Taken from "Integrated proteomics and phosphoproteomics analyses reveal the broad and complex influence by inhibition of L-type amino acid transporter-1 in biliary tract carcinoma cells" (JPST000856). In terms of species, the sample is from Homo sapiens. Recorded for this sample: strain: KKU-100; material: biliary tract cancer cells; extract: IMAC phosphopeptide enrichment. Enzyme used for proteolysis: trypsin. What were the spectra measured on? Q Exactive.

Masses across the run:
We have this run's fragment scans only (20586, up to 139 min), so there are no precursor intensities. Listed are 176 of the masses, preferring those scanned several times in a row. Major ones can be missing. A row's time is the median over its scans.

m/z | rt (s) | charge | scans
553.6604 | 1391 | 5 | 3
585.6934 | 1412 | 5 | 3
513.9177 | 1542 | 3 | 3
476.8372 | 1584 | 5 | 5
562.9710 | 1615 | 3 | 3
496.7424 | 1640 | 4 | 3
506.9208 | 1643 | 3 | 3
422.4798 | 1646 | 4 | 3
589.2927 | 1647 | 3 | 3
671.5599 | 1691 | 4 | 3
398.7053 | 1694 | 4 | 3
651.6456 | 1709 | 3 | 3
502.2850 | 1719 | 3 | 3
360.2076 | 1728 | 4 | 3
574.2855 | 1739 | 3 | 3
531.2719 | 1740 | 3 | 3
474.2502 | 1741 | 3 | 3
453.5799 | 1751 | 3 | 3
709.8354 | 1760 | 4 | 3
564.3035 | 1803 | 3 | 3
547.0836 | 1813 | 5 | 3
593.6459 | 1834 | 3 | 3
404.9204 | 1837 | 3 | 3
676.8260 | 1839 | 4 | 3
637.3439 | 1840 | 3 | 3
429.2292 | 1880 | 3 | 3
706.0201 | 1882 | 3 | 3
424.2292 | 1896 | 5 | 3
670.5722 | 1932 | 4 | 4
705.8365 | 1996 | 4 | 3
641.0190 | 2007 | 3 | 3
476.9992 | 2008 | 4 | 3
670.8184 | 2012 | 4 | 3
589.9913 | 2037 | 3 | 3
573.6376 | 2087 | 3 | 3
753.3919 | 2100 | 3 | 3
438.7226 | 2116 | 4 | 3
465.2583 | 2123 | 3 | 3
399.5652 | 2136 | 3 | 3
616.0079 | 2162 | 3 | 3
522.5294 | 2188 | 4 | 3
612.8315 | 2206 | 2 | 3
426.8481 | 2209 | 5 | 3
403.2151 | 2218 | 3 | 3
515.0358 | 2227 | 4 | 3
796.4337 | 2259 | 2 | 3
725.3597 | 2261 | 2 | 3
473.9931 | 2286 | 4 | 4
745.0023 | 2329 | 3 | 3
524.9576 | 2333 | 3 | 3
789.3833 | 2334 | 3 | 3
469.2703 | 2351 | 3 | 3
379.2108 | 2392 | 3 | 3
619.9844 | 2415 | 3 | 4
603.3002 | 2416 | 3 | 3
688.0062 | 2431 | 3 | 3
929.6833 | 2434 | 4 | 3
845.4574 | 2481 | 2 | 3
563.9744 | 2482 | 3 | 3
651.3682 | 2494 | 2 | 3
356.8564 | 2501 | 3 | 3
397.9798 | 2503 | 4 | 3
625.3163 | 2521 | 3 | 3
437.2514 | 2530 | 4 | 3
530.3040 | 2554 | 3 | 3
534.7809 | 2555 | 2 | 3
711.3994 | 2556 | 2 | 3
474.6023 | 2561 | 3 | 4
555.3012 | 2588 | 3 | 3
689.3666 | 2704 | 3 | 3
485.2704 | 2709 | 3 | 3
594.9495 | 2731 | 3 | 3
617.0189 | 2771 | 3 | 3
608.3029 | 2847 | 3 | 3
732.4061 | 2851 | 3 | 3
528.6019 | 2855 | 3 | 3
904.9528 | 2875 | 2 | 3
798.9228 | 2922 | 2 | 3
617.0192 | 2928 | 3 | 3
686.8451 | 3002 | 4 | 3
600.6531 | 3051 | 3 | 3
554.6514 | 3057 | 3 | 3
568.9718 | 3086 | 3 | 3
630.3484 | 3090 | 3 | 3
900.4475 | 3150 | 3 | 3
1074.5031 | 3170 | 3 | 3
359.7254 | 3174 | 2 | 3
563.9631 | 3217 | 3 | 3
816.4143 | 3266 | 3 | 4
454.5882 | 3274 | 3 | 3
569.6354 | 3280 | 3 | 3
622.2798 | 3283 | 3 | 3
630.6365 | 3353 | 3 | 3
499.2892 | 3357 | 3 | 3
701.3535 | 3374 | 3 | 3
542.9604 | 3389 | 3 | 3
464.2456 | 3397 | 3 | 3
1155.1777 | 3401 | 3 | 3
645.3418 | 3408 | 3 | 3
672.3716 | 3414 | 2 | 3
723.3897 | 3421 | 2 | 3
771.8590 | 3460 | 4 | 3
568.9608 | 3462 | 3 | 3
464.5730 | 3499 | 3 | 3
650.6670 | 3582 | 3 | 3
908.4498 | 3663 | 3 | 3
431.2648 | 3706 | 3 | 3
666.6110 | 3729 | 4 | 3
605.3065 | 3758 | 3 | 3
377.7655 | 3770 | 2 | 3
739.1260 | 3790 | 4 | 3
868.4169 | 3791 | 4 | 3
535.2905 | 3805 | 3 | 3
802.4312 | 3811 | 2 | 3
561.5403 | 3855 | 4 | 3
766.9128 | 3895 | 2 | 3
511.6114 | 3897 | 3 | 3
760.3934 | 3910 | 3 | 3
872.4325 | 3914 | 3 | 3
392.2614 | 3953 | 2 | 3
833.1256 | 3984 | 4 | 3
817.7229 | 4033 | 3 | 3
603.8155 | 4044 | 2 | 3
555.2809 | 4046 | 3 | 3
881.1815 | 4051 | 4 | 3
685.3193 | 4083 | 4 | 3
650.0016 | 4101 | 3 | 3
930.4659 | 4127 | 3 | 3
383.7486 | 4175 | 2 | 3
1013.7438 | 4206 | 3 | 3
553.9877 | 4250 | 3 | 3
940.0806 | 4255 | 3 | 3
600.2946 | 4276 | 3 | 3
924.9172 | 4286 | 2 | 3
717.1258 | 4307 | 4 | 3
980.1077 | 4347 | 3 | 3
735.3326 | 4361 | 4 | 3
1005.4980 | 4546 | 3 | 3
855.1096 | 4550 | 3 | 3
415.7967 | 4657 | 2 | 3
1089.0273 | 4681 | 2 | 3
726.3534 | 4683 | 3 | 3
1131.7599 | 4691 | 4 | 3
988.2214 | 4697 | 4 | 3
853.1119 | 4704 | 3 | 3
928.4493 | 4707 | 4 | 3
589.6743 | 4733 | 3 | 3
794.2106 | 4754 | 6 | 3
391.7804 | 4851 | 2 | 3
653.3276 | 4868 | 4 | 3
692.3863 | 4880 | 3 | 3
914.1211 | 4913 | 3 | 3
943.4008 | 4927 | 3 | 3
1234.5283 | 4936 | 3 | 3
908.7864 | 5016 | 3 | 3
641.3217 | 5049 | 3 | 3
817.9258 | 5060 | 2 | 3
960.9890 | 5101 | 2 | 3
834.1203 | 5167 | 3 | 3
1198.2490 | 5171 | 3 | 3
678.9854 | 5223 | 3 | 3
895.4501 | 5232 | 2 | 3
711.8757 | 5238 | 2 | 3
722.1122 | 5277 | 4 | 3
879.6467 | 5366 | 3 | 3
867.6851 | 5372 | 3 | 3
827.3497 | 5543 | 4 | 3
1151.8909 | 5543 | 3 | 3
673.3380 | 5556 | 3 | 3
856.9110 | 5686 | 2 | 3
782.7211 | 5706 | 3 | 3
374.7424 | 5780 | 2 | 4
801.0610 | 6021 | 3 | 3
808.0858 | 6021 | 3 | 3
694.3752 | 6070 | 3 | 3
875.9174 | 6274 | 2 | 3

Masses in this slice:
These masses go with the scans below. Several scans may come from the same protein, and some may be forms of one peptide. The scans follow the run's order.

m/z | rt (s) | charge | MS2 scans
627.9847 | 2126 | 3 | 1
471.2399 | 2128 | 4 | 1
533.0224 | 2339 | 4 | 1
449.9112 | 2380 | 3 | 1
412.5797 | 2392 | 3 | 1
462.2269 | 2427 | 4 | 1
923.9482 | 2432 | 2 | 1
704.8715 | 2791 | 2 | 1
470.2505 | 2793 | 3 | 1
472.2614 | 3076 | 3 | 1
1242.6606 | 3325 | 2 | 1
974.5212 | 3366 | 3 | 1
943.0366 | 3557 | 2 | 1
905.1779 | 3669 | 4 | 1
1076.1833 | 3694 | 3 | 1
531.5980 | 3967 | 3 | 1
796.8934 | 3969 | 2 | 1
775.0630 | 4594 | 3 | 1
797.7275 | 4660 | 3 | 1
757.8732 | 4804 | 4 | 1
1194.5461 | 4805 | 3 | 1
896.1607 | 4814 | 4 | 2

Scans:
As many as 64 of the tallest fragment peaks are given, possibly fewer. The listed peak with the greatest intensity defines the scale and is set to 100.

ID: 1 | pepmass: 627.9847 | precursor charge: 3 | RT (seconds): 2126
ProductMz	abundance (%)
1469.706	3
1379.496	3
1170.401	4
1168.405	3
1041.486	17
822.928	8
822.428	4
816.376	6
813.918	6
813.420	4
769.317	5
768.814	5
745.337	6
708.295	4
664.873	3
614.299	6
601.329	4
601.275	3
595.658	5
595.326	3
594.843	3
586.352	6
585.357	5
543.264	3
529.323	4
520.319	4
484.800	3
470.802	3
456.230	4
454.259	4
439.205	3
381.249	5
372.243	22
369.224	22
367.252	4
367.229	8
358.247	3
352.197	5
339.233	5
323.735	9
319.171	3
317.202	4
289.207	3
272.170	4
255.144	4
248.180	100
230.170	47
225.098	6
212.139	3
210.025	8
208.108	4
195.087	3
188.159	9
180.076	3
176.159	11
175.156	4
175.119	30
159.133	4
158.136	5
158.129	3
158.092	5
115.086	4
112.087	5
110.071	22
Top candidate: [+229.1629]-SK[+229.1629]S[+79.9663]PQAMASHGSR [98%]
Peak identities: y1 at 175.119; y3 at 319.171; y4 at 456.230; y5 at 543.264; y6 at 614.299; y7 at 745.337; y8 at 816.376; y10 at 1041.486; b1 at 317.202; y1-NH3 at 158.092; y4-NH3 at 439.205; b3-H3PO4 2+ at 372.243; b5-H3PO4 2+ at 484.800; b6-H3PO4 2+ at 520.319; b9-H3PO4 2+ at 664.873; a1 at 289.207; prec-H3PO4 3+ at 595.326; H immonium at 110.071; R-NH3 immonium at 112.087; whole tag at 230.170; prec-H3PO4 3+ 13C at 595.658

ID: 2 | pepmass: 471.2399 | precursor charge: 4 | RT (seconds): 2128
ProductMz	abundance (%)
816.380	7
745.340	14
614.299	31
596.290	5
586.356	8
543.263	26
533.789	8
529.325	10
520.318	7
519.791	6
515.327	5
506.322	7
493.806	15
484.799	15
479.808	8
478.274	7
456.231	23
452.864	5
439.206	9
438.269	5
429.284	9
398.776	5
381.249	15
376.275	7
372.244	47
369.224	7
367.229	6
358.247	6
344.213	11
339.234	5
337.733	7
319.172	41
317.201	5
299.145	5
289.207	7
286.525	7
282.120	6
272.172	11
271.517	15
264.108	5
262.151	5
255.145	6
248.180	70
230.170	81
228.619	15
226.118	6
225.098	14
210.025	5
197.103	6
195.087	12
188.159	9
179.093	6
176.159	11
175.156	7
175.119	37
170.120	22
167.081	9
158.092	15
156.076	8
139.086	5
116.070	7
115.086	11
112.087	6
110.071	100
The same neutral mass as scan 1, in a different charge state and at about the same time. Shared peaks include scan 1's b1, y1, y3, y4, y5, y6, y7 and y8.
Top candidate: [+229.1629]-SK[+229.1629]S[+79.9663]PQAMASHGSR [99%]
Peak identities: y1 at 175.119; y2 at 262.151; y3 at 319.172; y4 at 456.231; y4 2+ at 228.619; y5 at 543.263; y6 at 614.299; y7 at 745.340; y8 at 816.380; b1 at 317.201; b2 2+ at 337.733; b5 2+ at 533.789; y1-NH3 at 158.092; y4-NH3 at 439.206; y6-H2O at 596.290; b3-H3PO4 2+ at 372.244; b5-H3PO4 2+ at 484.799; b6-H3PO4 2+ at 520.318; a1 at 289.207; int HG at 195.087; int SH-CO at 197.103; int SH at 225.098; int PQ at 226.118; int SHG-H2O at 264.108; int SHG at 282.120; H immonium at 110.071; R-NH3 immonium at 112.087; whole tag at 230.170

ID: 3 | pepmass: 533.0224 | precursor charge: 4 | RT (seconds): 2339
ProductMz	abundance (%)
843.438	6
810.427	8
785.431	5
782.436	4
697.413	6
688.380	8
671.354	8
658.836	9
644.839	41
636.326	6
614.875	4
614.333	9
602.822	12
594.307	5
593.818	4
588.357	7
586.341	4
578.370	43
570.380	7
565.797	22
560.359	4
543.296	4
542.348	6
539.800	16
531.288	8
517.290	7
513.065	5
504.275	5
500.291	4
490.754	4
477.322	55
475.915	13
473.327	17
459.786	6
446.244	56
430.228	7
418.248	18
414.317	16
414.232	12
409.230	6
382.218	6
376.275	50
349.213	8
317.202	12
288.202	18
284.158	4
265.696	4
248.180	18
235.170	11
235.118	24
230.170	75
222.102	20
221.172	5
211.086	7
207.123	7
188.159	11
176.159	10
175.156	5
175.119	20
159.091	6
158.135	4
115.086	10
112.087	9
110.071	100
Top candidate: [+229.1629]-SEPAGRPHS[+79.9663]WHTTK[+229.1629] [99%]
Peak identities: y1 at 376.275; y2 at 477.322; y3 at 578.370; b1 at 317.202; b2 at 446.244; b3 at 543.296; b4 at 614.333; b5 at 671.354; b6 2+ at 414.232; b8 2+ at 531.288; y3-H2O at 560.359; y4-H2O at 697.413; y4-H2O 2+ at 349.213; y8-H3PO4 2+ at 602.822; b6-NH3 at 810.427; b9-H3PO4 2+ at 565.797; b10-H3PO4 2+ at 658.836; a2 at 418.248; a4 at 586.341; int PH-CO at 207.123; int PH at 235.118; int PAGR at 382.218; H immonium at 110.071; R-NH3 immonium at 112.087; W immonium at 159.091; whole tag at 230.170

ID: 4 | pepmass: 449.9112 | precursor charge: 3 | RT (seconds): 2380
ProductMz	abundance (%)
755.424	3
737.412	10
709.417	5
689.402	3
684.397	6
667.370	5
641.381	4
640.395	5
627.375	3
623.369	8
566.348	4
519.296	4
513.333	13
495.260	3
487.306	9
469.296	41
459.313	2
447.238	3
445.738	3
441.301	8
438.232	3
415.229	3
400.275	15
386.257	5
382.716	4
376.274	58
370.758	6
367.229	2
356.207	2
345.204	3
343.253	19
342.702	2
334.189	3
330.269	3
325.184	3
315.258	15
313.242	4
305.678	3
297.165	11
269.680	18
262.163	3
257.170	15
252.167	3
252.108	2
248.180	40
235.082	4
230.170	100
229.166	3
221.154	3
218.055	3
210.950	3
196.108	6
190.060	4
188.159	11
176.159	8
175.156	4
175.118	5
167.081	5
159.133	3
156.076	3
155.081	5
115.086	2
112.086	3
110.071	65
Top candidate: [+229.1629]-IGS[+79.9663]PGNHK[+229.1629] [99%]
Peak identities: y1 at 376.274; y2 at 513.333; y2 2+ at 257.170; y3 at 627.375; y4 at 684.397; y4 2+ at 342.702; b1 at 343.253; b2 at 400.275; y3-NH3 2+ at 305.678; y4-NH3 at 667.370; y4-NH3 2+ at 334.189; y5-NH3 2+ at 382.716; b3-H3PO4 at 469.296; b4-H3PO4 at 566.348; b5-H3PO4 at 623.369; b6-H3PO4 at 737.412; a1 at 315.258; int PG at 155.081; int NH at 252.108; H immonium at 110.071; whole tag at 230.170

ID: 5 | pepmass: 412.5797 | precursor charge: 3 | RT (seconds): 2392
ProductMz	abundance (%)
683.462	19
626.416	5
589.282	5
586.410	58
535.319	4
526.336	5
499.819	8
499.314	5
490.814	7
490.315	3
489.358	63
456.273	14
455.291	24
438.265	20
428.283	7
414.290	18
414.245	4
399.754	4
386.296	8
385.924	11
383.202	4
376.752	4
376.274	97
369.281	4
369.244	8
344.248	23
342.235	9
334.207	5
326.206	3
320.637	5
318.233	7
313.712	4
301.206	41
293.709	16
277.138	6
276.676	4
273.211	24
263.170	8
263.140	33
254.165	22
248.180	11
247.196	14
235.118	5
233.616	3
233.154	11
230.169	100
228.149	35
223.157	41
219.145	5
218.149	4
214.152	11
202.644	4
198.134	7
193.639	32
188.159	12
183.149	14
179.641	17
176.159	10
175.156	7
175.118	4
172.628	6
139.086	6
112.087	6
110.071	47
Top candidate: [+229.1629]-M[+15.9949]AAMPLK[+229.1629] [15%]; [+229.1629]-MAAM[+15.9949]PLK[+229.1629] [10%]
Same sequence; the site is what is uncertain.
Peak identities (best match): y1 at 376.274; y2 at 489.358; y3 at 586.410; y3 2+ at 293.709; whole tag at 230.169

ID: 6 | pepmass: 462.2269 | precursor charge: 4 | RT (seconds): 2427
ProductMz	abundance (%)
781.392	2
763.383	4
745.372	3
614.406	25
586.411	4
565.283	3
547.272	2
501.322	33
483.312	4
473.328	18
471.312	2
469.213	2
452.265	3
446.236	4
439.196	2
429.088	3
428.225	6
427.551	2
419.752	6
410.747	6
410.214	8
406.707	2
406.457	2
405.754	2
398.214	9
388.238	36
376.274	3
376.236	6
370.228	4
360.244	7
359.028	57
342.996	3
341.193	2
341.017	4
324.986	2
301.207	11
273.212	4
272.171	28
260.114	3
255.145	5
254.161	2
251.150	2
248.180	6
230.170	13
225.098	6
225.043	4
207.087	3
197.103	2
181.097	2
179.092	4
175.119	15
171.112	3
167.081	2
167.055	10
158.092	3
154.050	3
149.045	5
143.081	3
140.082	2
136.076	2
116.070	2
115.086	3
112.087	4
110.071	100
Top candidate: [+229.1629]-ASLLHS[+79.9663]M[+15.9949]PTHSSPR [45%]; [+229.1629]-ASLLHSM[+15.9949]PTHSS[+79.9663]PR [40%]; [+229.1629]-ASLLHSM[+15.9949]PT[+79.9663]HSSPR [5%]
Same sequence; the site is what is uncertain.
Peak identities (best match): y1 at 175.119; y2 at 272.171; y4 at 446.236; y7 at 781.392; b1 at 301.207; b2 at 388.238; b3 at 501.322; b4 at 614.406; b5 2+ at 376.236; y1-NH3 at 158.092; y2-H2O at 254.161; y2-NH3 at 255.145; y3-H2O at 341.193; y4-H2O at 428.225; y5-H2O at 565.283; y7-H2O at 763.383; b2-H2O at 370.228; b3-H2O at 483.312; b6-H3PO4 2+ at 410.747; a1 at 273.212; a2 at 360.244; a3 at 473.328; a4 at 586.411; int HS-CO at 197.103; int HS-H2O at 207.087; int HS at 225.098; int LH at 251.150; H immonium at 110.071; R-NH3 immonium at 112.087; whole tag at 230.170

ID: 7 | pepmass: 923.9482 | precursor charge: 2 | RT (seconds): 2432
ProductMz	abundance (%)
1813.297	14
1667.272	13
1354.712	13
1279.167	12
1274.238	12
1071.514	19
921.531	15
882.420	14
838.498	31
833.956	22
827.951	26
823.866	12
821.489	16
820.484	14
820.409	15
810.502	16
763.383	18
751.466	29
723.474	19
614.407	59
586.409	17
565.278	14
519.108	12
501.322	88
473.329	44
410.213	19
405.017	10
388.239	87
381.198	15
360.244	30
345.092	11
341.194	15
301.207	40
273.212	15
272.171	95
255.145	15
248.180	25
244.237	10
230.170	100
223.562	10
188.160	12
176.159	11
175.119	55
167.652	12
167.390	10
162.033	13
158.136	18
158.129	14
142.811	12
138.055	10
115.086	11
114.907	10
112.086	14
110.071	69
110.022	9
Top candidate: [+229.1629]-ASLLHSM[+15.9949]PTHSS[+79.9663]PR isolated at M+1 [95%]
Peak identities: y1 at 175.119; y2 at 272.171; b1 at 301.207; b2 at 388.239; b3 at 501.322; b4 at 614.407; b5 at 751.466; b6 at 838.498; y2-NH3 at 255.145; y3-H3PO4 at 341.194; y5-H3PO4 at 565.278; y7-H3PO4 at 763.383; b6-H2O at 820.484; b7-CH4SO at 921.531; a1 at 273.212; a2 at 360.244; a3 at 473.329; a4 at 586.409; a5 at 723.474; a6 at 810.502; H immonium at 110.071; R-NH3 immonium at 112.086; whole tag at 230.170; b6-H2O 13C at 821.489

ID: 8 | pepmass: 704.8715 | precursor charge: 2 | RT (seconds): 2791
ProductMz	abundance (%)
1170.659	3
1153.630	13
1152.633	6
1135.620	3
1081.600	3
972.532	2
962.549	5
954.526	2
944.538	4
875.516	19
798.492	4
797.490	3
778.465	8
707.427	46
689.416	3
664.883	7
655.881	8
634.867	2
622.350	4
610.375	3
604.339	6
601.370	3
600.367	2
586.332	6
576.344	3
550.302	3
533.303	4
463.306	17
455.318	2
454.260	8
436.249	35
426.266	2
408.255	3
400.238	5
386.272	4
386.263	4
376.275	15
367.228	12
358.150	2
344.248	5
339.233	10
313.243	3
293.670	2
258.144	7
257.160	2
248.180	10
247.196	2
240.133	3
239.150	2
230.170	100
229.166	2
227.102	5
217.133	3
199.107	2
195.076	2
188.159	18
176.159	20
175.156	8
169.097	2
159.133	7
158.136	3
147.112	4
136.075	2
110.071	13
Top candidate: [+229.1629]-HS[+79.9663]PAPFSK[+229.1629] [99%]
Peak identities: y1 at 376.275; y2 at 463.306; y3 at 610.375; y4 at 707.427; y5 at 778.465; y6 at 875.516; b1 at 367.228; y4-H2O at 689.416; y7-H3PO4 at 944.538; b2-H3PO4 at 436.249; b3-H3PO4 at 533.303; b4-H3PO4 at 604.339; a1 at 339.233; prec-H3PO4 2+ at 655.881; H immonium at 110.071; whole tag at 230.170

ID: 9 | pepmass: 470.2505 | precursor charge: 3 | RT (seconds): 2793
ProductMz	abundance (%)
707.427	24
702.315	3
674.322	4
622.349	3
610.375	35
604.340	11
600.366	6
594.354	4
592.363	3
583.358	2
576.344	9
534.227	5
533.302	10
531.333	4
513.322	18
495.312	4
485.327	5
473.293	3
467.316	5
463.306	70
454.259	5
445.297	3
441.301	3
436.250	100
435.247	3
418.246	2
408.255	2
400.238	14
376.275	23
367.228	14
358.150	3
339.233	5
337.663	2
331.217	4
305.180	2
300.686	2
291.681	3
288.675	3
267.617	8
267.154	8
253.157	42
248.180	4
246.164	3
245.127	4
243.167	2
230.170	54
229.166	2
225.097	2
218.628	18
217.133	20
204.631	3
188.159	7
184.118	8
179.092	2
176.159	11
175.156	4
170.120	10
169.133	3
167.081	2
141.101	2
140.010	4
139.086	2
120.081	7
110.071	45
The same neutral mass as scan 8, in a different charge state and at about the same time. The peaks in common include that scan's b1, y1, y2, y3 and y4.
Top candidate: [+229.1629]-HS[+79.9663]PAPFSK[+229.1629] [99%]
Peak identities: y1 at 376.275; y2 at 463.306; y3 at 610.375; y4 at 707.427; b1 at 367.228; b1 2+ at 184.118; b2 at 534.227; b2 2+ at 267.617; b4 at 702.315; y2-H2O at 445.297; y3-H2O at 592.363; b2-H3PO4 at 436.250; b2-H3PO4 2+ at 218.628; b3-H3PO4 at 533.302; b3-H3PO4 2+ at 267.154; b4-H3PO4 at 604.340; a1 at 339.233; a4 at 674.322; int PF-CO at 217.133; int PF at 245.127; H immonium at 110.071; F immonium at 120.081; whole tag at 230.170

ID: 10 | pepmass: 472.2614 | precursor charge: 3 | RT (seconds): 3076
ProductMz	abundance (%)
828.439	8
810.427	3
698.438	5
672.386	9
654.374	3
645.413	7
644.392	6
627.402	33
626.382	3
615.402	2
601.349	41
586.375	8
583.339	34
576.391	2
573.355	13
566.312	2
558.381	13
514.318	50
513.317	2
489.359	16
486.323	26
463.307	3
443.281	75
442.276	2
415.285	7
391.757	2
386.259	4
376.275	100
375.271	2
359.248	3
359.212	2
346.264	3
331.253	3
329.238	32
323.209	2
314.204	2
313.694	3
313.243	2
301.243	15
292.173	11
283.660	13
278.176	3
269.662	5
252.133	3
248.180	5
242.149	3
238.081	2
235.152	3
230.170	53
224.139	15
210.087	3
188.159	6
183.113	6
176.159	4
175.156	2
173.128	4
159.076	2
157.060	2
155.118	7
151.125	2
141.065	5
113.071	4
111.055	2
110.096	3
Top candidate: [+229.1629]-VNASAS[+79.9663]SLK[+229.1629] [60%]; [+229.1629]-VNASASS[+79.9663]LK[+229.1629] [35%]
Same sequence; the site is what is uncertain.
Peak identities (best match): y1 at 376.275; y2 at 489.359; y3 at 576.391; b1 at 329.238; b2 at 443.281; b3 at 514.318; b4 at 601.349; b5 at 672.386; y1-NH3 at 359.248; y3-H2O at 558.381; y4-H3PO4 at 645.413; y4-H3PO4 2+ at 323.209; b4-H2O at 583.339; b5-H2O at 654.374; b7-H3PO4 at 828.439; a1 at 301.243; a2 at 415.285; a3 at 486.323; a4 at 573.355; a5 at 644.392; int AS-H2O at 141.065; int AS at 159.076; whole tag at 230.170

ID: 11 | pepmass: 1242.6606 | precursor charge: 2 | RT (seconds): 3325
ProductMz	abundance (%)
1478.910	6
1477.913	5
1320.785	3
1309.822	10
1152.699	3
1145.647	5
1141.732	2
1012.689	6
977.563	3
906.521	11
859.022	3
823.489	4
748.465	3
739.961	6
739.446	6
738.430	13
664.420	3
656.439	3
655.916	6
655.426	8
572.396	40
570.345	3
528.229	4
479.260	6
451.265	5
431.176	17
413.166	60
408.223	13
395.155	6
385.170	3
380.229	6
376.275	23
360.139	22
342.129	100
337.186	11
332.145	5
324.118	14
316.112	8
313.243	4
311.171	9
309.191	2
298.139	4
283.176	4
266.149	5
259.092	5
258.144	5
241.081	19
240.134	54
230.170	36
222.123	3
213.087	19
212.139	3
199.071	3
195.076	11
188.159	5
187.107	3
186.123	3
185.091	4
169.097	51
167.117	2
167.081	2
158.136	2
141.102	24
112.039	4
Top candidate: [+42.0106]-SETAPAAPAAPAPAEK[+229.1629]T[+79.9663]PVK[+229.1629] [99%]
Peak identities: y1 at 376.275; y3 at 572.396; b2 at 259.092; b3 at 360.139; b4 at 431.176; b5 at 528.229; y4-H3PO4 at 655.426; y5-H3PO4 at 1012.689; y6-H3PO4 at 1141.732; y8-H3PO4 at 1309.822; y10-H3PO4 at 1477.913; y13-H3PO4 2+ at 859.022; b2-H2O at 241.081; b3-H2O at 342.129; b4-H2O at 413.166; a3 at 332.145; int AP-CO at 141.102; int AP at 169.097; int APA at 240.134; int PAP at 266.149; int PAE at 298.139; int APAA at 311.171; int PAAP at 337.186; int PAAPA at 408.223; int PAAPAA at 479.260; int PAPAEK[+229.1629] at 823.489; whole tag at 230.170; y10-H3PO4 13C at 1478.910

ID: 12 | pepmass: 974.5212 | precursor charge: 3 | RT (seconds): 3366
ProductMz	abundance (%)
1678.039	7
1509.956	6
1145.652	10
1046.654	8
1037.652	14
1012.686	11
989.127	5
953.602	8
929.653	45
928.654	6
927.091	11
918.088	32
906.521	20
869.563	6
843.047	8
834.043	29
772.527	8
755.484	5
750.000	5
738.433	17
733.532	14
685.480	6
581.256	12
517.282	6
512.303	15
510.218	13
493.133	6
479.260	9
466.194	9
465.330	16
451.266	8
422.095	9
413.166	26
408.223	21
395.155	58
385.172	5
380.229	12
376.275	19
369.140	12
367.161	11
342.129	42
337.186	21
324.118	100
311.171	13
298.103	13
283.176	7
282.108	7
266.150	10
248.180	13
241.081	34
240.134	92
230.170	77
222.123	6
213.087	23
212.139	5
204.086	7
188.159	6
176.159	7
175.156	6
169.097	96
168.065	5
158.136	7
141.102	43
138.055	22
Top candidate: [+42.0106]-S[+79.9663]ETAPAAPAAPAPAEK[+229.1629]T[+79.9663]PVK[+229.1629]K[+229.1629] [95%]; [+42.0106]-SET[+79.9663]APAAPAAPAPAEK[+229.1629]T[+79.9663]PVK[+229.1629]K[+229.1629] [5%]
Same sequence; the site is what is uncertain.
Peak identities (best match): y1 at 376.275; y2 at 733.532; y4 at 929.653; y4 2+ at 465.330; y5-H3PO4 at 1012.686; y6-H3PO4 2+ at 685.480; y7-H3PO4 2+ at 750.000; y9-H3PO4 2+ at 834.043; y10-H3PO4 2+ at 869.563; y11-H3PO4 2+ at 918.088; y12-H3PO4 2+ at 953.602; y13-H3PO4 2+ at 989.127; y14-H3PO4 2+ at 1037.652; b2-H3PO4 at 241.081; b3-H3PO4 at 342.129; b3-H2O at 422.095; b4-H3PO4 at 413.166; b4-H2O at 493.133; b5-H3PO4 at 510.218; b6-H3PO4 at 581.256; int APA at 240.134; int PAP at 266.150; int APAA at 311.171; int PAAP at 337.186; int PAAPA at 408.223; int PAAPAA at 479.260; whole tag at 230.170

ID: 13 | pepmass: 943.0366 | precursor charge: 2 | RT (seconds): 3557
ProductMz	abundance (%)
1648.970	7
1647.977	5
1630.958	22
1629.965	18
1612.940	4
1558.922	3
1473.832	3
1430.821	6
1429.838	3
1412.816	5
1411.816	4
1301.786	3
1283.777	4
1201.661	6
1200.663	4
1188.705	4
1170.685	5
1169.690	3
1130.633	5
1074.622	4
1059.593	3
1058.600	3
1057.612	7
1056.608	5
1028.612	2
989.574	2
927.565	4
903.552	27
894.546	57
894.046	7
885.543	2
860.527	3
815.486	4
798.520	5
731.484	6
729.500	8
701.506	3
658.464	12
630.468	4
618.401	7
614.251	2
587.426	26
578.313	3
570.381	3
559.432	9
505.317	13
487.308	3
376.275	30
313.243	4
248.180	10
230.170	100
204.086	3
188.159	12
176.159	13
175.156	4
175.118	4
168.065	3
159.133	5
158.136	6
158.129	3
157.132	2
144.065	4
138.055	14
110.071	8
Top candidate: [+229.1629]-K[+229.1629]AAS[+79.9663]EELLEK[+229.1629] [99%]
Peak identities: y1 at 376.275; y2 at 505.317; y3 at 618.401; y4 at 731.484; y5 at 860.527; y6 at 989.574; b1 at 587.426; b2 at 658.464; b3 at 729.500; y2-H2O at 487.308; y7-H3PO4 at 1058.600; y9-H3PO4 at 1200.663; b4-H3PO4 at 798.520; b5-H3PO4 at 927.565; b6-H3PO4 at 1056.608; b7-H3PO4 at 1169.690; b9-H3PO4 at 1411.816; a1 at 559.432; a2 at 630.468; a3 at 701.506; prec-H3PO4 2+ at 894.046; whole tag at 230.170; b6-H3PO4 13C at 1057.612; b9-H3PO4 13C at 1412.816

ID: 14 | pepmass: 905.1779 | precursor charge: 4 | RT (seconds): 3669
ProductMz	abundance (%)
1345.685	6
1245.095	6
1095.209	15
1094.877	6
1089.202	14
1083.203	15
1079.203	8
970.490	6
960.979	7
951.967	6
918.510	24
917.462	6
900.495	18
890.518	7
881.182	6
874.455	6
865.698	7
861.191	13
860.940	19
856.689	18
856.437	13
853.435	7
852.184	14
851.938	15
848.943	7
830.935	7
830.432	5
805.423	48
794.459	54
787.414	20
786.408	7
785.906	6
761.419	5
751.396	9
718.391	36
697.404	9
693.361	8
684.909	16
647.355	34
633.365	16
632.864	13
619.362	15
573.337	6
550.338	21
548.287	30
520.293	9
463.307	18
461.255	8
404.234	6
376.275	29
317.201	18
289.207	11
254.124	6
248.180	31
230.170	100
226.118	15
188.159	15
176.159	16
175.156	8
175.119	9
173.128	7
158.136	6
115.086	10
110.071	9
Top candidate: [+229.1629]-SSGSVASLPQSDRS[+79.9663]SSSS[+79.9663]QESLNRPFSSK[+229.1629] [20%]; [+229.1629]-SSGSVASLPQSDRS[+79.9663]SSS[+79.9663]SQESLNRPFSSK[+229.1629] [15%]; [+229.1629]-SSGSVASLPQSDRS[+79.9663]SS[+79.9663]SSQESLNRPFSSK[+229.1629] [15%]; [+229.1629]-SSGSVASLPQSDRS[+79.9663]S[+79.9663]SSSQESLNRPFSSK[+229.1629] [10%]
Same sequence; the site is what is uncertain.
Peak identities (best match): y1 at 376.275; y2 at 463.307; y3 at 550.338; y4 at 697.404; y5 at 794.459; y9 2+ at 632.864; y11 2+ at 761.419; b1 at 317.201; b2 at 404.234; b3 at 461.255; b4 at 548.287; b5 at 647.355; b6 at 718.391; b7 at 805.423; b8 at 918.510; b12 at 1345.685; b13 2+ at 751.396; b7-H2O at 787.414; b8-H2O at 900.495; b14-H3PO4 2+ at 785.906; a1 at 289.207; a4 at 520.293; a5 at 619.362; a8 at 890.518; int PQ at 226.118; whole tag at 230.170; y9 2+ 13C at 633.365; b14-H3PO4 2+ 13C at 786.408

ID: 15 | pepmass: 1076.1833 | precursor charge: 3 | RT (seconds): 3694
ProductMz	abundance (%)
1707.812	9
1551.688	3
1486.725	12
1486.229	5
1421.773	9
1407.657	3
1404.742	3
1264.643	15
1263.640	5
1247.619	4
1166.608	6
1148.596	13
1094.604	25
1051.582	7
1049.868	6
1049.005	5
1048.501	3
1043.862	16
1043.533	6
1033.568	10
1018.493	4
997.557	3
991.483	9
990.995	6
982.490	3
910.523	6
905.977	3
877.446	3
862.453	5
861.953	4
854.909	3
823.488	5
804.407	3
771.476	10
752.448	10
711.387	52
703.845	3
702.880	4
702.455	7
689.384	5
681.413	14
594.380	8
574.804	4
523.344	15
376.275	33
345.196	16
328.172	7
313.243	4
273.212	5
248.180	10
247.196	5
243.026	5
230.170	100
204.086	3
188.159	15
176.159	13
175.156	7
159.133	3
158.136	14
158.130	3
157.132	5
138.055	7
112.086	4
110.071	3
Top candidate: [+229.1629]-DK[+229.1629]S[+79.9663]FDDEESVDGNRPSSAASAFK[+229.1629] [99%]
Peak identities: y1 at 376.275; y2 at 523.344; y3 at 594.380; y4 at 681.413; y5 at 752.448; y6 at 823.488; y7 at 910.523; y8 at 997.557; y9 at 1094.604; y12 at 1421.773; y12 2+ at 711.387; y15 2+ at 861.953; y17 2+ at 990.995; y18 2+ at 1048.501; b1 at 345.196; b2 at 702.455; y12-NH3 at 1404.742; y12-NH3 2+ at 702.880; y17-NH3 2+ at 982.490; b3-H3PO4 at 771.476; b5-H3PO4 at 1033.568; b6-H3PO4 at 1148.596; b6-H3PO4 2+ at 574.804; b8-H3PO4 2+ at 703.845; b11-H3PO4 at 1707.812; prec-H3PO4 3+ at 1043.533; int GNR at 328.172; R-NH3 immonium at 112.086; whole tag at 230.170; y15 2+ 13C at 862.453; prec-H3PO4 3+ 13C at 1043.862; y18 2+ 13C at 1049.005

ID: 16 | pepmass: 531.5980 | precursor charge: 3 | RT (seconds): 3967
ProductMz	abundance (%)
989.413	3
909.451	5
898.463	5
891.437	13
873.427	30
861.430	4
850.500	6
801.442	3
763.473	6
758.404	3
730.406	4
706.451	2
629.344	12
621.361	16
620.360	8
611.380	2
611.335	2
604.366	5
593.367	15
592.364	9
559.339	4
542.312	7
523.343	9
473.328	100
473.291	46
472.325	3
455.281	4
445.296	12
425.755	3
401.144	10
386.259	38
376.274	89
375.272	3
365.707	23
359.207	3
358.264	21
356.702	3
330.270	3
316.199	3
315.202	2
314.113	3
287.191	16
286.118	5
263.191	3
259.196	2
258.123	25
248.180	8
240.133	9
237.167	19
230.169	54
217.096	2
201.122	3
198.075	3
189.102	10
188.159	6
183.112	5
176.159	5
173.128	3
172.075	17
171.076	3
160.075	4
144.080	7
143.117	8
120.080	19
Top candidate: [+229.1629]-GVSSS[+79.9663]FDMPK[+229.1629] [70%]; [+229.1629]-GVSS[+79.9663]SFDMPK[+229.1629] [30%]
Same sequence; the site is what is uncertain.
Peak identities (best match): y1 at 376.274; y2 at 473.328; y2 2+ at 237.167; y3 at 604.366; b1 at 287.191; b2 at 386.259; b3 at 473.291; b7 at 989.413; b3-H2O at 455.281; b4-H2O at 542.312; b5-H3PO4 at 629.344; b7-H3PO4 at 891.437; a1 at 259.196; a2 at 358.264; a3 at 445.296; F immonium at 120.080; whole tag at 230.169

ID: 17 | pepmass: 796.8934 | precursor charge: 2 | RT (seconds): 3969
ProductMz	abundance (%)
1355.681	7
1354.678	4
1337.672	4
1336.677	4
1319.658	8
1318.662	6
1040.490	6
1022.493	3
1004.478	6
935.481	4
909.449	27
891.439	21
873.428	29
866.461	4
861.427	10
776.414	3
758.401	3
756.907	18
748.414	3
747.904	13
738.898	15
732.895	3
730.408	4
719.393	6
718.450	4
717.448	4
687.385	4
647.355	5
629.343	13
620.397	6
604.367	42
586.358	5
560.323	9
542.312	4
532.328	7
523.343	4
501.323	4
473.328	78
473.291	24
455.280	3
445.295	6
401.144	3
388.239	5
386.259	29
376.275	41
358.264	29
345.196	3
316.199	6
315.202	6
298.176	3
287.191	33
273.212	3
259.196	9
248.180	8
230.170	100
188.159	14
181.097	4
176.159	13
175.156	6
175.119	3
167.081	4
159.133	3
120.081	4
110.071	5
Top candidate: [+229.1629]-GVSSS[+79.9663]FDMPK[+229.1629] [95%]
Peak identities: y1 at 376.275; y2 at 473.328; y3 at 604.367; y4 at 719.393; y5 at 866.461; b1 at 287.191; b2 at 386.259; b3 at 473.291; b4 at 560.323; y3-H2O at 586.358; y6-H3PO4 at 935.481; b3-H2O at 455.280; b4-H2O at 542.312; b5-H3PO4 at 629.343; b6-H3PO4 at 776.414; b7-H3PO4 at 891.439; a1 at 259.196; a2 at 358.264; a3 at 445.295; a4 at 532.328; prec-H3PO4 2+ at 747.904; F immonium at 120.081; whole tag at 230.170

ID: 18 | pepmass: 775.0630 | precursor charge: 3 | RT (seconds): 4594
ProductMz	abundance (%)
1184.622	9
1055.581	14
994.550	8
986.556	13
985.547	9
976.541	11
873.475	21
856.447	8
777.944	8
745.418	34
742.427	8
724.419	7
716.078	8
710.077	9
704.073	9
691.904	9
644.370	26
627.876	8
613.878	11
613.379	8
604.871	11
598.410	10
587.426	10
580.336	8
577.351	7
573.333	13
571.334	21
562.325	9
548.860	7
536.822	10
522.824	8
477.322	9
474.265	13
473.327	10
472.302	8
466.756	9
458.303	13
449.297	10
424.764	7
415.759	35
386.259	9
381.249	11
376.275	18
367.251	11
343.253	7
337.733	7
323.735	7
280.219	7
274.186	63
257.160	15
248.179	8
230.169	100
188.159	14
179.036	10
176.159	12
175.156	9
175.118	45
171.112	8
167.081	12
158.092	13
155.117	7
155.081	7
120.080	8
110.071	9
Top candidate: [+229.1629]-K[+229.1629]SSS[+79.9663]LES[+79.9663]LQTAVAEVR [95%]
Peak identities: y1 at 175.118; y2 at 274.186; y4 at 474.265; y5 at 573.333; y6 at 644.370; y7 at 745.418; y8 at 873.475; y9 at 986.556; b1 at 587.426; b2 2+ at 337.733; b3 2+ at 381.249; y1-NH3 at 158.092; y2-NH3 at 257.160; y8-NH3 at 856.447; y10-H3PO4 at 1055.581; y11-H3PO4 at 1184.622; b4-H3PO4 2+ at 415.759; b5-H3PO4 2+ at 472.302; b6-H3PO4 2+ at 536.822; int AV at 171.112; whole tag at 230.169

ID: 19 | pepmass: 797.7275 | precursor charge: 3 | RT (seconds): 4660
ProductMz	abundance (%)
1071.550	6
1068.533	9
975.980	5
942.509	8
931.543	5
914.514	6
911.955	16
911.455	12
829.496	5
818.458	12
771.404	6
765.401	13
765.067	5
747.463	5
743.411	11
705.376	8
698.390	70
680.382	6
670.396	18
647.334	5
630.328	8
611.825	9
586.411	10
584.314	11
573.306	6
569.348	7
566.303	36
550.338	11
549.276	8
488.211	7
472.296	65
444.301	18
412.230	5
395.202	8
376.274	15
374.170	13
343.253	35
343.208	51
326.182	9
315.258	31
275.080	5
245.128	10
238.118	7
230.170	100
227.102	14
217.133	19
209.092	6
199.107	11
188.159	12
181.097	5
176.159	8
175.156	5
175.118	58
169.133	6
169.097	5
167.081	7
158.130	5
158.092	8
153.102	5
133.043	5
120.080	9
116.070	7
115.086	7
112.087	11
Top candidate: [+229.1629]-IEPEPFENC[+57.0215]LLRPGS[+79.9663]PAR [99%]
Peak identities: y1 at 175.118; y3 at 343.208; b1 at 343.253; b2 at 472.296; b3 at 569.348; b4 at 698.390; b6 at 942.509; b7 at 1071.550; y1-NH3 at 158.092; y3-NH3 at 326.182; y4-H3PO4 at 412.230; y6-H3PO4 at 566.303; y11-H3PO4 2+ at 611.825; y16-H3PO4 2+ at 911.455; y17-H3PO4 2+ at 975.980; b4-H2O at 680.382; a1 at 315.258; a2 at 444.301; a4 at 670.396; a6 at 914.514; prec-H3PO4 3+ at 765.067; int PA at 169.097; int EP-CO at 199.107; int EP-H2O at 209.092; int PF-CO at 217.133; int EP at 227.102; int PF at 245.128; int NC[+57.0215] at 275.080; int EPF at 374.170; int PFEN at 488.211; R-NH3 immonium at 112.087; F immonium at 120.080; C(cam) immonium at 133.043; whole tag at 230.170; prec-H3PO4 3+ 13C at 765.401; y16-H3PO4 2+ 13C at 911.955

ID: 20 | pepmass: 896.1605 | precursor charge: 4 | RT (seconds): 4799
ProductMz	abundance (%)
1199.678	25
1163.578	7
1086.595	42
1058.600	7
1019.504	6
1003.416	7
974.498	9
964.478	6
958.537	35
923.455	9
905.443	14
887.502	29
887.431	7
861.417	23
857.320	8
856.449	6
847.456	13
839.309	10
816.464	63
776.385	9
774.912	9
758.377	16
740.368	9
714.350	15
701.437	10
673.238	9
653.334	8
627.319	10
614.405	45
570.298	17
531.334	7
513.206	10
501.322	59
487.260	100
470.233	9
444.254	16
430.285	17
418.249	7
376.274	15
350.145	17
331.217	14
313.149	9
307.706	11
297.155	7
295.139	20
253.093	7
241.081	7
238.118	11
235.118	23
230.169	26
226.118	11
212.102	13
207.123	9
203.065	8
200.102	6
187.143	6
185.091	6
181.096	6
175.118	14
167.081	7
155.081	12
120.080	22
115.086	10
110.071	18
Top candidate: [+229.1629]-TVAISDAAQLPHDYC[+57.0215]TT[+79.9663]PGGTLFSTT[+79.9663]PGGTR [60%]; [+229.1629]-TVAISDAAQLPHDYC[+57.0215]TTPGGT[+79.9663]LFSTT[+79.9663]PGGTR [15%]; [+229.1629]-TVAISDAAQLPHDYC[+57.0215]T[+79.9663]TPGGTLFSTT[+79.9663]PGGTR [10%]
Same sequence; the site is what is uncertain.
Peak identities (best match): y1 at 175.118; y5 at 487.260; y9 at 1003.416; b1 at 331.217; b2 at 430.285; b3 at 501.322; b4 at 614.405; b5 at 701.437; b6 at 816.464; b7 at 887.502; b8 at 958.537; b9 at 1086.595; b10 at 1199.678; b13 2+ at 774.912; b14 2+ at 856.449; y5-NH3 at 470.233; y6-H3PO4 at 570.298; y8-H3PO4 at 758.377; y9-H3PO4 at 905.443; a9 at 1058.600; int PG at 155.081; int AQ at 200.102; int SD at 203.065; int PH-CO at 207.123; int PGG at 212.102; int PH at 235.118; int HD at 253.093; int PGGT at 313.149; int PHD at 350.145; int PHDY at 513.206; int PHDYC[+57.0215] at 673.238; H immonium at 110.071; F immonium at 120.080; whole tag at 230.169

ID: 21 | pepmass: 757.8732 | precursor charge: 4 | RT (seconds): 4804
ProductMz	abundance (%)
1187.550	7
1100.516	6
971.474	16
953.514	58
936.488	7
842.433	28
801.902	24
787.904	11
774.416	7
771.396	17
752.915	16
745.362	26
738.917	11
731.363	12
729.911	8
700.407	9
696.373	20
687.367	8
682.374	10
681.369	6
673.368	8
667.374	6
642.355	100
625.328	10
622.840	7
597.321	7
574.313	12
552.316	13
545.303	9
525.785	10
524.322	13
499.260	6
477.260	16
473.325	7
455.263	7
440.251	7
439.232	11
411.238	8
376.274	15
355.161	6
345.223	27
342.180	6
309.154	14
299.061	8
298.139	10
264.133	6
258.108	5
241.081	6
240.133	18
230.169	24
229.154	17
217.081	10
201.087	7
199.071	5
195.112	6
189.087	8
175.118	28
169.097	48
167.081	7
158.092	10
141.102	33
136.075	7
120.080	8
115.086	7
Top candidate: [+229.1629]-WQRPSS[+79.9663]PPPFLPAASEEAEPAEGLR [75%]; [+229.1629]-WQRPS[+79.9663]SPPPFLPAASEEAEPAEGLR [25%]
Same sequence; the site is what is uncertain.
Peak identities (best match): y1 at 175.118; y3 at 345.223; y5 at 545.303; y6 at 642.355; y7 at 771.396; y8 at 842.433; y9 at 971.474; y10 at 1100.516; y11 at 1187.550; b3 at 700.407; b10 2+ at 745.362; b11 2+ at 801.902; y1-NH3 at 158.092; y6-NH3 at 625.328; b6-H3PO4 at 953.514; b6-H3PO4 2+ at 477.260; b7-H3PO4 2+ at 525.785; b8-H3PO4 2+ at 574.313; b9-H3PO4 2+ at 622.840; b10-H3PO4 2+ at 696.373; b11-H3PO4 2+ at 752.915; int PA-CO at 141.102; int PA at 169.097; int SE-CO at 189.087; int PP at 195.112; int SE-H2O at 199.071; int EA at 201.087; int SE at 217.081; int PAA at 240.133; int AEG at 258.108; int AEP at 298.139; int PPF at 342.180; int PAEG at 355.161; int PPPF at 439.232; int PPFL at 455.263; int PPPFL at 552.316; F immonium at 120.080; whole tag at 230.169

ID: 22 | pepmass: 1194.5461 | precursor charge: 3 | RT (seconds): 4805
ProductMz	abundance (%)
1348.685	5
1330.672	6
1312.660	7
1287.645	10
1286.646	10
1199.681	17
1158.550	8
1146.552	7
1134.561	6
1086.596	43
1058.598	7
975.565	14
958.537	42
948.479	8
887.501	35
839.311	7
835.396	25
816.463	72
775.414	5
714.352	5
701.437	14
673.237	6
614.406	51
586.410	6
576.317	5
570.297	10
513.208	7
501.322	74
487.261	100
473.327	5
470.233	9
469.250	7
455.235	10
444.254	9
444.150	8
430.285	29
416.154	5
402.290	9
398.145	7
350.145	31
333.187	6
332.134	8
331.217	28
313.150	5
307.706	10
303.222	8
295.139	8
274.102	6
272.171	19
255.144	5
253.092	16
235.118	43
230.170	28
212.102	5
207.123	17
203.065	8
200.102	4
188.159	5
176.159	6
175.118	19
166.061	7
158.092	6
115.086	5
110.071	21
Top candidate: [+229.1629]-TVAISDAAQLPHDYC[+57.0215]TT[+79.9663]PGGTLFSTT[+79.9663]PGGTR [35%]; [+229.1629]-TVAISDAAQLPHDY[+79.9663]C[+57.0215]TTPGGTLFSTT[+79.9663]PGGTR [15%]; [+229.1629]-TVAISDAAQLPHDY[+79.9663]C[+57.0215]TT[+79.9663]PGGTLFSTTPGGTR [10%]; [+229.1629]-TVAISDAAQLPHDYC[+57.0215]T[+79.9663]TPGGTLFSTT[+79.9663]PGGTR [10%]
Same sequence; the site is what is uncertain.
Peak identities (best match): y1 at 175.118; y3 at 333.187; y5 at 487.261; b1 at 331.217; b2 at 430.285; b3 at 501.322; b4 at 614.406; b5 at 701.437; b6 at 816.463; b7 at 887.501; b8 at 958.537; b9 at 1086.596; b10 at 1199.681; y1-NH3 at 158.092; y5-H2O at 469.250; y5-NH3 at 470.233; y6-H3PO4 at 570.297; y14-H3PO4 at 1330.672; a1 at 303.222; a2 at 402.290; a3 at 473.327; a4 at 586.410; a9 at 1058.598; int AQ at 200.102; int SD at 203.065; int PH-CO at 207.123; int PGG at 212.102; int PH at 235.118; int HD at 253.092; int SDA at 274.102; int PGGT at 313.150; int PHD at 350.145; int HDY at 416.154; int PHDY at 513.208; int PHDYC[+57.0215] at 673.237; H immonium at 110.071; whole tag at 230.170

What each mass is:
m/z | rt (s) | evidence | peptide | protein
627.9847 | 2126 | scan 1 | [+229.1629]-SK[+229.1629]S[+79.9663]PQAMASHGSR | FAT4
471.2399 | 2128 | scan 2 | [+229.1629]-SK[+229.1629]S[+79.9663]PQAMASHGSR | FAT4
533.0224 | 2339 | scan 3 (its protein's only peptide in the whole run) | [+229.1629]-SEPAGRPHS[+79.9663]WHTTK[+229.1629] | SHROOM3 (rests on one peptide)
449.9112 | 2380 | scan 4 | [+229.1629]-IGS[+79.9663]PGNHK[+229.1629] | FGD6
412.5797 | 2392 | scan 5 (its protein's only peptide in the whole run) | [+229.1629]-M[+15.9949]AAMPLK[+229.1629] (only a guess) | ZNF19, if the peptide is right (rests on one peptide)
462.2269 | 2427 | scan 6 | [+229.1629]-ASLLHS[+79.9663]M[+15.9949]PTHSSPR (site uncertain) | CLASP2
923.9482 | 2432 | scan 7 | [+229.1629]-ASLLHSM[+15.9949]PTHSS[+79.9663]PR isolated at M+1 | CLASP2
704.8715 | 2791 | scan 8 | [+229.1629]-HS[+79.9663]PAPFSK[+229.1629] | FAT4
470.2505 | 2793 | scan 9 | [+229.1629]-HS[+79.9663]PAPFSK[+229.1629] | FAT4
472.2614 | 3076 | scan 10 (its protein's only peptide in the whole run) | [+229.1629]-VNASAS[+79.9663]SLK[+229.1629] (site uncertain) | FSCN1 (rests on one peptide)
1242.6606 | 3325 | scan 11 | [+42.0106]-SETAPAAPAAPAPAEK[+229.1629]T[+79.9663]PVK[+229.1629] | H1-4
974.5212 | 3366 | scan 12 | [+42.0106]-S[+79.9663]ETAPAAPAAPAPAEK[+229.1629]T[+79.9663]PVK[+229.1629]K[+229.1629] (site uncertain) | H1-4
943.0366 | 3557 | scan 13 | [+229.1629]-K[+229.1629]AAS[+79.9663]EELLEK[+229.1629] | FGD6
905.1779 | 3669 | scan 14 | [+229.1629]-SSGSVASLPQSDRS[+79.9663]SSSS[+79.9663]QESLNRPFSSK[+229.1629] (only a guess) | CLASP2, if the peptide is right
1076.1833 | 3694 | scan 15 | [+229.1629]-DK[+229.1629]S[+79.9663]FDDEESVDGNRPSSAASAFK[+229.1629] | CLASP2
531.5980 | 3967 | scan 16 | [+229.1629]-GVSSS[+79.9663]FDMPK[+229.1629] (site uncertain) | FGD6
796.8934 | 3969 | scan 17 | [+229.1629]-GVSSS[+79.9663]FDMPK[+229.1629] | FGD6
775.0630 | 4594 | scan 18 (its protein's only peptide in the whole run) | [+229.1629]-K[+229.1629]SSS[+79.9663]LES[+79.9663]LQTAVAEVR | PARD3B (rests on one peptide)
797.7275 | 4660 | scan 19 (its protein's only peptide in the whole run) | [+229.1629]-IEPEPFENC[+57.0215]LLRPGS[+79.9663]PAR | GSS (rests on one peptide)
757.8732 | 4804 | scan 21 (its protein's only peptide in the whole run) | [+229.1629]-WQRPSS[+79.9663]PPPFLPAASEEAEPAEGLR (site uncertain) | TPRN (rests on one peptide)
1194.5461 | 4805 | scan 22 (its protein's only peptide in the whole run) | [+229.1629]-TVAISDAAQLPHDYC[+57.0215]TT[+79.9663]PGGTLFSTT[+79.9663]PGGTR (only a guess) | EIF4EBP2, if the peptide is right (rests on one peptide)
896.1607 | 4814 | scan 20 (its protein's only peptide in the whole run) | [+229.1629]-TVAISDAAQLPHDYC[+57.0215]TT[+79.9663]PGGTLFSTT[+79.9663]PGGTR (site uncertain) | EIF4EBP2 (rests on one peptide)

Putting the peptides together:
- Scans 1, 2, 8 and 9: 2 peptides of Protocadherin Fat 4 (FAT4, Q6V0I7). These scans cover residues 4701-4708 and 4753-4765 of its 4981 residues.
- Scans 4, 13, 16 and 17: 3 peptides of FYVE, RhoGEF and PH domain-containing protein 6 (FGD6, Q6ZV73). These scans cover residues 512-521, 550-559 and 1291-1298 of its 1430 residues.
- Scans 6, 7 and 15: 2 peptides of CLIP-associating protein 2 (CLASP2, O75122). These scans cover residues 6-28 and 1002-1015 of its 1294 residues. Scan 14 may belong here too.
- Scans 11 and 12: 2 peptides of Histone H1.4 (H1-4, P10412). These scans cover residues 2-22 of its 219 residues.